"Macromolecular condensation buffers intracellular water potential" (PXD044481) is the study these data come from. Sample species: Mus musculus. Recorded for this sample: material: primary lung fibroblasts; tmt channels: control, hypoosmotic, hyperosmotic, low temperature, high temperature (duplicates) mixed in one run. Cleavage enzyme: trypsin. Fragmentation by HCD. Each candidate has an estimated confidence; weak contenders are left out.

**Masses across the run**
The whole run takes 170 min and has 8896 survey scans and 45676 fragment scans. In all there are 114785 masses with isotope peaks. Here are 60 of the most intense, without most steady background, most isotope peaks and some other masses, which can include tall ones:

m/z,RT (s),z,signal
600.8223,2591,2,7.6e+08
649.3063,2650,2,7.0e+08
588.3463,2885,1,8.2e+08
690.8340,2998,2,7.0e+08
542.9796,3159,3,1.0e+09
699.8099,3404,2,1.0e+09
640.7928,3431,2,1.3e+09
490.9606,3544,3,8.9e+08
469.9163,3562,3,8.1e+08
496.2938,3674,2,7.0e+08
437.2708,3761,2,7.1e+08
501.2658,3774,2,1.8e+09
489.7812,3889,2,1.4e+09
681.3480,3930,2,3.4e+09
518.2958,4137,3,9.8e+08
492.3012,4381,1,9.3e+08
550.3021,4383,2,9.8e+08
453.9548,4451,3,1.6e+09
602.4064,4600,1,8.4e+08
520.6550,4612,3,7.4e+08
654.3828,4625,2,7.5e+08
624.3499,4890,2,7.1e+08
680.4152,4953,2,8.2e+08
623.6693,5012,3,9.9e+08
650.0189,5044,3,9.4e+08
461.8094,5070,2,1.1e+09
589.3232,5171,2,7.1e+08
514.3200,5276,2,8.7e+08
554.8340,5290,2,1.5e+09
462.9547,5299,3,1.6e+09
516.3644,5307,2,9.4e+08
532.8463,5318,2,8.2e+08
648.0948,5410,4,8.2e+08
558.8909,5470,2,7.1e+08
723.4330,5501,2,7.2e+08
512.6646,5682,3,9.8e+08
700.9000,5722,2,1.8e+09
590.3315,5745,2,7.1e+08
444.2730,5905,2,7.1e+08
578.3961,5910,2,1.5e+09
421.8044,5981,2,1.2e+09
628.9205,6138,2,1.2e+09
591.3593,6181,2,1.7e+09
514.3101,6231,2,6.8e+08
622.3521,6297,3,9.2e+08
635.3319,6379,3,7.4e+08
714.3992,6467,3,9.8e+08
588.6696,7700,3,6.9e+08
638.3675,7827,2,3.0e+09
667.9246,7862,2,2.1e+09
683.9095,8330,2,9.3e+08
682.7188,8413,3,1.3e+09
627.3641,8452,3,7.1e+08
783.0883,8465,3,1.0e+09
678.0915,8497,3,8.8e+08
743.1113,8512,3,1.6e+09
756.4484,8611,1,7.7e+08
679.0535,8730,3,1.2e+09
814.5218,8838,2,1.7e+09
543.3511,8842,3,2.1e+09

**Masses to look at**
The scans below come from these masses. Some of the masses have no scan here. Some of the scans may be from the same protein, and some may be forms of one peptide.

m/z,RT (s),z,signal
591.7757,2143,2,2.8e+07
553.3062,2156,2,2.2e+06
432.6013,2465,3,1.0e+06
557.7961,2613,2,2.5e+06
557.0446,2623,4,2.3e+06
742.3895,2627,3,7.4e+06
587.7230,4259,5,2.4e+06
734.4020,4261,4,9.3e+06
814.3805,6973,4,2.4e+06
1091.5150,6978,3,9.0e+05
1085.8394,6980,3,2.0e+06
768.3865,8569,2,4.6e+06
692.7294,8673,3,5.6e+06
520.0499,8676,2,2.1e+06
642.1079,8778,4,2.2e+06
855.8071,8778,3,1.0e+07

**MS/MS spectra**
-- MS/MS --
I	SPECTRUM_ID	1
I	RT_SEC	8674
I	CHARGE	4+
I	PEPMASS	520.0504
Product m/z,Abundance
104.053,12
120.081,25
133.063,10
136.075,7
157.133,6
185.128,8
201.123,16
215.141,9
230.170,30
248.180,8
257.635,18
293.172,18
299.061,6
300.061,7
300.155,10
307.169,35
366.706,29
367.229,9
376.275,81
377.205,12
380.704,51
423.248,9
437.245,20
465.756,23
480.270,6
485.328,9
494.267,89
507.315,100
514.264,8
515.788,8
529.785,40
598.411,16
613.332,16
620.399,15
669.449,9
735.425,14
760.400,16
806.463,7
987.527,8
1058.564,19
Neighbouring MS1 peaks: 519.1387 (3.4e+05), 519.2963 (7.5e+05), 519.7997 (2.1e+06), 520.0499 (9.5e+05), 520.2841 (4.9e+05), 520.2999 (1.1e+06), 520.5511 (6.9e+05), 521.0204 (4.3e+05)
Top hit: (+229.16)-HM(+15.99)VFLGGAVLADIMK(+229.16) with an M+1 precursor
Probability: 99%
Assigned peaks:
104.053  M immonium
120.081  F immonium
157.133  internal LA-CO
185.128  internal LA
230.170  cleaved tag
257.635  b2 2+
300.155  internal LAD
307.169  b3 2+
367.229  b1
376.275  y1
380.704  b4 2+
437.245  b5 2+
465.756  b6 2+
494.267  b7 2+
507.315  y2
514.264  b2
529.785  b8 2+
613.332  b3
620.399  y3
735.425  y4
760.400  b4
806.463  y5
987.527  b7
1058.564  b8

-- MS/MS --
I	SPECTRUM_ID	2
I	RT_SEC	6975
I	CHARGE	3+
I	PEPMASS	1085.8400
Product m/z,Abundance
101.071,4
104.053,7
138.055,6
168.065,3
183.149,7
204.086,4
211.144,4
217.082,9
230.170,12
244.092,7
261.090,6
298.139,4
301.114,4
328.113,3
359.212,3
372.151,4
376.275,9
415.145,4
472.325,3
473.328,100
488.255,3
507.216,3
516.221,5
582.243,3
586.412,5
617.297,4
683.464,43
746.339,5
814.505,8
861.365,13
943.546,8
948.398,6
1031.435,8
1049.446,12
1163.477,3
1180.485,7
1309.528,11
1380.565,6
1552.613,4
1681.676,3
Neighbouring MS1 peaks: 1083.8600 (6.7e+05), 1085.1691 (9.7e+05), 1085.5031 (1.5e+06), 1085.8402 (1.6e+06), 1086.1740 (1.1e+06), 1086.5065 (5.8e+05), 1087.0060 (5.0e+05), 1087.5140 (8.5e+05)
Top hit: (+229.16)-EEEEDSTMEAGDQVSEDTVEMPLPK(+229.16) with an M+2 precursor
Probability: 98%
Assigned peaks:
101.071  Q immonium
104.053  M immonium
183.149  internal PL-CO
211.144  internal PL
217.082  internal SE
230.170  cleaved tag
244.092  internal DQ
261.090  internal ME
301.114  internal GDQ
359.212  b1
372.151  internal AGDQ
376.275  y1
473.328  y2
488.255  b2
586.412  y3
617.297  b3
683.464  y4
746.339  b4
814.505  y5
861.365  b5
943.546  y6
948.398  b6
1031.435  b7-H2O
1049.446  b7
1180.485  b8
1309.528  b9
1380.565  b10
1552.613  b12

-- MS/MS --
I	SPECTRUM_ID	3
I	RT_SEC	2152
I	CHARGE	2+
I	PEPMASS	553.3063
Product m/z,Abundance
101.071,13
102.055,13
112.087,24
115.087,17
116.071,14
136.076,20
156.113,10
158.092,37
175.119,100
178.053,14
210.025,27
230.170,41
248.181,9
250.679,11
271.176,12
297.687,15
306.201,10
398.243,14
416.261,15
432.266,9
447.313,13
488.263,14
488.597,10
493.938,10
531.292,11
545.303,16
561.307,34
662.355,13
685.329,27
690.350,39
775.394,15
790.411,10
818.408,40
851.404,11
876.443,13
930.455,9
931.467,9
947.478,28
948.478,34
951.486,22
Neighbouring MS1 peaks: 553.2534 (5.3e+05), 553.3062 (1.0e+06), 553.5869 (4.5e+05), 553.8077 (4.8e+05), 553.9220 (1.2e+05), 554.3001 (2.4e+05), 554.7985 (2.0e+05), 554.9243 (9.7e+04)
Top hit: (+229.16)-TTEEQLR
Probability: 99%
Assigned peaks:
101.071  Q immonium
102.055  E immonium
112.087  R-NH3 immonium
158.092  y1-NH3
175.119  y1
230.170  cleaved tag
271.176  y2-NH3
416.261  y3
432.266  b2
545.303  y4
561.307  b3
662.355  a4
690.350  b4
775.394  y6
790.411  a5
818.408  b5

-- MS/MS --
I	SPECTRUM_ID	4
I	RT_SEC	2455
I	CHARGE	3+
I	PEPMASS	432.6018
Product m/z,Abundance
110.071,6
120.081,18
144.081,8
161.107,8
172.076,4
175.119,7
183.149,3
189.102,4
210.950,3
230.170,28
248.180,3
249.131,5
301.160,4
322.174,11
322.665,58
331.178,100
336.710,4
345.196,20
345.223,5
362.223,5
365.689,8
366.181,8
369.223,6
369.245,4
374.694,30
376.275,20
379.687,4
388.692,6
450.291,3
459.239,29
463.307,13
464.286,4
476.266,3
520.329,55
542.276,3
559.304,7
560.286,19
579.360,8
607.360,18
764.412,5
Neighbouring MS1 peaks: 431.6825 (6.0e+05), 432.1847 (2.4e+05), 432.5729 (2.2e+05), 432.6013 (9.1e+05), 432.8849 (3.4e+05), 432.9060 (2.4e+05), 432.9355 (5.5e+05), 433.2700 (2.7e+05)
Top hit: (+229.16)-RPPHPLPPR
Probability: 90%
Assigned peaks:
110.071  H immonium
175.119  y1
230.170  cleaved tag
369.223  y3
464.286  b6 2+
579.360  y5

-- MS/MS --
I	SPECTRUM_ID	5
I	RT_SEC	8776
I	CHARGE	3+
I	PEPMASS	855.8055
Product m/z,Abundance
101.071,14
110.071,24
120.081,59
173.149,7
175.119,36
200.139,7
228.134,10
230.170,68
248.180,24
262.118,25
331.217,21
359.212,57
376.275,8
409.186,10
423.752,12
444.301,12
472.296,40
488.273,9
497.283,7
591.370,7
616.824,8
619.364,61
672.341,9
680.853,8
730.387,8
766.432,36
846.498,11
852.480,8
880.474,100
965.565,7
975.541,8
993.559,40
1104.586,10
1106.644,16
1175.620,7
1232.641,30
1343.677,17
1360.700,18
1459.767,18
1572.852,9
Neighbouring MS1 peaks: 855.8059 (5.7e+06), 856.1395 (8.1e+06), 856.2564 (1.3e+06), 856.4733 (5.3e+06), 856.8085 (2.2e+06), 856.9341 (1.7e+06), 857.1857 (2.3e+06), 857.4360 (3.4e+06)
Top hit: (+229.16)-EIFFNILVQGAEEANK(+229.16)ER
Probability: 99%
Assigned peaks:
101.071  Q immonium
120.081  F immonium
175.119  y1
200.139  internal NI-CO
228.134  internal NI
230.170  cleaved tag
262.118  internal FN
331.217  y3 2+
359.212  b1
409.186  internal FFN
423.752  y5 2+
444.301  a2
472.296  b2
488.273  y6 2+
591.370  a3
616.824  y9 2+
619.364  b3
672.341  y10-NH3 2+
680.853  y10 2+
730.387  y11 2+
766.432  b4
846.498  y5
852.480  a5
880.474  b5
965.565  a6
975.541  y6
993.559  b6
1104.586  y7
1106.644  b7
1175.620  y8
1232.641  y9
1343.677  y10-NH3
1360.700  y10
1459.767  y11
1572.852  y12

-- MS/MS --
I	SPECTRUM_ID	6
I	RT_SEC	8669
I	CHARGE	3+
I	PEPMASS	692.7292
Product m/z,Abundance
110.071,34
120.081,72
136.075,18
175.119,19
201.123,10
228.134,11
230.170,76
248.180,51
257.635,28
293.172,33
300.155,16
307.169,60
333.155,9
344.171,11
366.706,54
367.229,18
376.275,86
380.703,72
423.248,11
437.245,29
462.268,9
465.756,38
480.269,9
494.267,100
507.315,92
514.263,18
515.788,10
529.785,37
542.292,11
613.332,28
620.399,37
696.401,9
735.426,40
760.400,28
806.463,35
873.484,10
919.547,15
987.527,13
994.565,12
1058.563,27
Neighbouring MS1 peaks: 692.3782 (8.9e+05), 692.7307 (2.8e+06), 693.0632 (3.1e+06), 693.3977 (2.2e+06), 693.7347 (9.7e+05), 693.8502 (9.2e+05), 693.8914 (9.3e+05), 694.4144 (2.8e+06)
Top hit: (+229.16)-HM(+15.99)VFLGGAVLADIMK(+229.16)
Probability: 99%
Assigned peaks:
110.071  H immonium
120.081  F immonium
228.134  internal LGG
230.170  cleaved tag
257.635  b2 2+
300.155  internal LAD
307.169  b3 2+
367.229  b1
376.275  y1
380.703  b4 2+
437.245  b5 2+
465.756  b6 2+
494.267  b7 2+
507.315  y2
514.263  b2
529.785  b8 2+
613.332  b3
620.399  y3
696.401  b4-CH4SO
735.426  y4
760.400  b4
806.463  y5
873.484  b5
919.547  y6
987.527  b7
994.565  b8-CH4SO
1058.563  b8

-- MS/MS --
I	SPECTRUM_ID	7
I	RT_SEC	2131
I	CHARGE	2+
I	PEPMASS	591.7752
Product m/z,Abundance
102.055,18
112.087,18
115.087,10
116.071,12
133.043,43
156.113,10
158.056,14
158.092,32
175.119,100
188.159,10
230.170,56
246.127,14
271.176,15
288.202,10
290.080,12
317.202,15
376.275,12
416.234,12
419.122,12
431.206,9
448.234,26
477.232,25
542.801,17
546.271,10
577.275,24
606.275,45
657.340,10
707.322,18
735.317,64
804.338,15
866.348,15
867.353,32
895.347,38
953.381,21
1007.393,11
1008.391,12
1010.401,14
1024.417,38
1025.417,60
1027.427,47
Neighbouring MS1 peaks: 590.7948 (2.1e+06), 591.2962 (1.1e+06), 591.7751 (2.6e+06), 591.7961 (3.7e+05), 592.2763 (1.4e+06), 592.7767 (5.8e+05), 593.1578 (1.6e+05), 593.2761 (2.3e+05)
Top hit: (+229.16)-SC(+57.02)EEC(+57.02)LR
Probability: 99%
Assigned peaks:
102.055  E immonium
112.087  R-NH3 immonium
133.043  C(cam) immonium
158.092  y1-NH3
175.119  y1
230.170  cleaved tag
271.176  y2-NH3
288.202  y2
290.080  internal C(+57.02)E
317.202  b1
419.122  internal C(+57.02)EE
431.206  y3-NH3
448.234  y3
477.232  b2
577.275  y4
606.275  b3
707.322  a4
735.317  b4
866.348  y6
867.353  a5
895.347  b5

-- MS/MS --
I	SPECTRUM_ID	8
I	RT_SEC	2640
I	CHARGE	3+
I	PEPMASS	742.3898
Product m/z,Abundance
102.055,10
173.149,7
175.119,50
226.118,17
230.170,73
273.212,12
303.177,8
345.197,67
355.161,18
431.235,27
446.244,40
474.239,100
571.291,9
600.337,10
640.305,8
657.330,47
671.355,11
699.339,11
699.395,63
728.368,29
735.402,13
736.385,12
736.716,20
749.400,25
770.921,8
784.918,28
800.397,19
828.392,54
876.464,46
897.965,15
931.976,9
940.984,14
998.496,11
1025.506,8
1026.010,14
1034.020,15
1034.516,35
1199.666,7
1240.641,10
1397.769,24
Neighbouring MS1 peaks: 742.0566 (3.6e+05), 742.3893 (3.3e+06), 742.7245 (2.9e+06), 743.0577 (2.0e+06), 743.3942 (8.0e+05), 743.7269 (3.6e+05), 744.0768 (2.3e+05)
Top hit: (+229.16)-DEPQEPTNK(+229.16)APEQQR
Probability: 99%
Assigned peaks:
102.055  E immonium
175.119  y1
226.118  internal PQ
230.170  cleaved tag
303.177  y2
345.197  b1
355.161  internal EPQ
431.235  y3
446.244  a2
474.239  b2
571.291  b3
600.337  y8 2+
640.305  y5-NH3
657.330  y5
728.368  y6
736.385  precursor-H2O 3+
736.716  precursor-NH3 3+
749.400  b9 2+
784.918  b10 2+
800.397  a5
828.392  b5
876.464  y13 2+
897.965  b12 2+
931.976  y14-H2O 2+
940.984  y14 2+
1199.666  y8
1397.769  y10

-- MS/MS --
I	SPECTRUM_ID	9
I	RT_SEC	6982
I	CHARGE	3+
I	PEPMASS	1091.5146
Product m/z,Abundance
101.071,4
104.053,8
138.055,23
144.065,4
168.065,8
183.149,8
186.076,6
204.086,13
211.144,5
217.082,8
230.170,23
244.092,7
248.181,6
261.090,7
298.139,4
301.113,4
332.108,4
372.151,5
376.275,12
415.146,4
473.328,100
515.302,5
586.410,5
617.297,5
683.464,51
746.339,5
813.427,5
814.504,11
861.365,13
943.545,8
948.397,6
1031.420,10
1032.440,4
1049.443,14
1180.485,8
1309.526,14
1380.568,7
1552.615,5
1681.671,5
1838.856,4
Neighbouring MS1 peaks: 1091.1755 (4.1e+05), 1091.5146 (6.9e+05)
Top hit: (+229.16)-EEEEDSTMEAGDQVSEDTVEM(+15.99)PLPK(+229.16) with an M+3 precursor
Probability: 85%
Competing matches: anything else [15%]
Assigned peaks:
101.071  Q immonium
104.053  M immonium
183.149  internal PL-CO
211.144  internal PL
217.082  internal SE
230.170  cleaved tag
244.092  internal DQ
261.090  internal ME
301.113  internal GDQ
332.108  internal EDS
372.151  internal AGDQ
376.275  y1
473.328  y2
586.410  y3
617.297  b3
683.464  y4
746.339  b4
861.365  b5
948.397  b6
1049.443  b7
1180.485  b8
1309.526  b9
1380.568  b10
1552.615  b12

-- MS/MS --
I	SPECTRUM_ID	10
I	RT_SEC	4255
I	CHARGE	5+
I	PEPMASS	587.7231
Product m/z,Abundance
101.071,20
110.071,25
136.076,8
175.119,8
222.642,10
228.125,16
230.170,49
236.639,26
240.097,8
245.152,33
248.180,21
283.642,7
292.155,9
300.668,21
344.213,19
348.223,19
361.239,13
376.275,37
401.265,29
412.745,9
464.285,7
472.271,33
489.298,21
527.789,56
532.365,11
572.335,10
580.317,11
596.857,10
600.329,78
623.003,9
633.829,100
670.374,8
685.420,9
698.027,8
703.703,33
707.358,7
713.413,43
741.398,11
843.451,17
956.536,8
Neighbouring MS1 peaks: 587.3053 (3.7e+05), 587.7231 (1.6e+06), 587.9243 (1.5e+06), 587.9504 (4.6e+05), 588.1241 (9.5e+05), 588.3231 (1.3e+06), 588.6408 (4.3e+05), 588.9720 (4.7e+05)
Top hit: (+229.16)-NQQLINQQK(+229.16)DPDTEEYRK(+229.16)
Probability: 99%
Assigned peaks:
101.071  Q immonium
136.076  Y immonium
230.170  cleaved tag
344.213  b1
348.223  y3 2+
376.275  y1
412.745  y4 2+
472.271  b2
527.789  y6 2+
572.335  a3
580.317  y10 3+
600.329  b3
623.003  y11 3+
633.829  y8 2+
685.420  a4
703.703  y13 3+
713.413  b4
741.398  y14 3+

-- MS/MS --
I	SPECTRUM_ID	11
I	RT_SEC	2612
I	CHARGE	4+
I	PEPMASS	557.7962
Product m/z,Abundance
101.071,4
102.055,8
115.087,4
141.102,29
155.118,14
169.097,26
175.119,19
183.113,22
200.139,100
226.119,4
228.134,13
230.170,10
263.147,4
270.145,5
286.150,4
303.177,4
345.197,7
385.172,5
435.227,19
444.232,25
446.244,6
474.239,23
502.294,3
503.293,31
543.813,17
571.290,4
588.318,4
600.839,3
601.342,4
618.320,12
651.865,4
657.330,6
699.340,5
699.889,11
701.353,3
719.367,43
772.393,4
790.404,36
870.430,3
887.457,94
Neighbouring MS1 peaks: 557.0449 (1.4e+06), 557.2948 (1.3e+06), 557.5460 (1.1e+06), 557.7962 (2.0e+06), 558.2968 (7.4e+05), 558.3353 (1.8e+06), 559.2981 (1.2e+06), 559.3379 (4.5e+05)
Top hit: (+229.16)-DEPQEPTNK(+229.16)APEQQR with an M+3 precursor
Probability: 85%
Competing matches: anything else [15%]
Assigned peaks:
101.071  Q immonium
102.055  E immonium
175.119  y1
230.170  cleaved tag
286.150  y2-NH3
303.177  y2
345.197  b1
446.244  a2
474.239  b2
571.290  b3
657.330  y5

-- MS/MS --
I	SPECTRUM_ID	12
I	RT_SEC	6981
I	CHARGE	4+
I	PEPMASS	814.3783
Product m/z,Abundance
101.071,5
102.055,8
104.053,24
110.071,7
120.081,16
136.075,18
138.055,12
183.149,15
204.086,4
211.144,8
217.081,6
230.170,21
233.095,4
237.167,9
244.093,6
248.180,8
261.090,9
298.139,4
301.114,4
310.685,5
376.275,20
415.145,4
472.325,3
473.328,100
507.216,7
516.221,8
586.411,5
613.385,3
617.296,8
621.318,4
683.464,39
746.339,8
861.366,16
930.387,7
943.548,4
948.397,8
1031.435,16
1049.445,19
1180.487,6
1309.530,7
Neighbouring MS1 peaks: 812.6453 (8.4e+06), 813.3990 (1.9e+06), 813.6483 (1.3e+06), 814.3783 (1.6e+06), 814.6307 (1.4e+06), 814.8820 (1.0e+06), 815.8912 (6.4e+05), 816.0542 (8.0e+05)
Top hit: (+229.16)-EEEEDSTMEAGDQVSEDTVEMPLPK(+229.16) with an M+1 precursor
Probability: 90%
Competing matches: (+229.16)-EEEEDSTMEAGDQ(+0.98)VSEDTVEMPLPK(+229.16) [10%]
The 1 Da shift has two readings: isotope or deamidation.
Assigned peaks under the best match:
101.071  Q immonium
102.055  E immonium
104.053  M immonium
183.149  internal PL-CO
211.144  internal PL
217.081  internal SE
230.170  cleaved tag
233.095  internal TM
237.167  y2 2+
244.093  internal DQ
261.090  internal ME
301.114  internal GDQ
376.275  y1
473.328  y2
586.411  y3
617.296  b3
683.464  y4
746.339  b4
861.366  b5
930.387  b6-H2O
943.548  y6
948.397  b6
1031.435  b7-H2O
1049.445  b7
1180.487  b8
1309.530  b9

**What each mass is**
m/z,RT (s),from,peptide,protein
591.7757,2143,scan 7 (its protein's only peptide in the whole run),(+229.16)-SC(+57.02)EEC(+57.02)LR,Pttg1ip (rests on one peptide)
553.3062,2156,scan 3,(+229.16)-TTEEQLR,Tpr
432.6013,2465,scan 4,(+229.16)-RPPHPLPPR,Tpr
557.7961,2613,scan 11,(+229.16)-DEPQEPTNK(+229.16)APEQQR with an M+3 precursor,Tpr
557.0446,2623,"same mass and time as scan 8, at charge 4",(+229.16)-DEPQEPTNK(+229.16)APEQQR,Tpr
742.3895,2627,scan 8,(+229.16)-DEPQEPTNK(+229.16)APEQQR,Tpr
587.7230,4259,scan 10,(+229.16)-NQQLINQQK(+229.16)DPDTEEYRK(+229.16),Tpr
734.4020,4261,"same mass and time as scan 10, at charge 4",(+229.16)-NQQLINQQK(+229.16)DPDTEEYRK(+229.16),Tpr
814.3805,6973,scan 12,(+229.16)-EEEEDSTMEAGDQVSEDTVEMPLPK(+229.16) with an M+1 precursor,Tpr
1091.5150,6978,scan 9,(+229.16)-EEEEDSTMEAGDQVSEDTVEM(+15.99)PLPK(+229.16) with an M+3 precursor,Tpr
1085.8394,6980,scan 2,(+229.16)-EEEEDSTMEAGDQVSEDTVEMPLPK(+229.16) with an M+2 precursor,Tpr
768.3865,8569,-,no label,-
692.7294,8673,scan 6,(+229.16)-HM(+15.99)VFLGGAVLADIMK(+229.16),Actr2
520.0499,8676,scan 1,(+229.16)-HM(+15.99)VFLGGAVLADIMK(+229.16) with an M+1 precursor,Actr2
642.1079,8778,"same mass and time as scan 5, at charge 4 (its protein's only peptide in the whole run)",(+229.16)-EIFFNILVQGAEEANK(+229.16)ER,Os9 (rests on one peptide)
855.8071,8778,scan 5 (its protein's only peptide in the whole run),(+229.16)-EIFFNILVQGAEEANK(+229.16)ER,Os9 (rests on one peptide)

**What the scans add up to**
- Scans 2, 3, 4, 8, 9, 10, 11 and 12: 5 peptides of Nucleoprotein TPR (Tpr, F6ZDS4). These scans cover residues 1413-1430, 1610-1616, 1699-1713, 1903-1927 and 2144-2152 of its 2431 residues.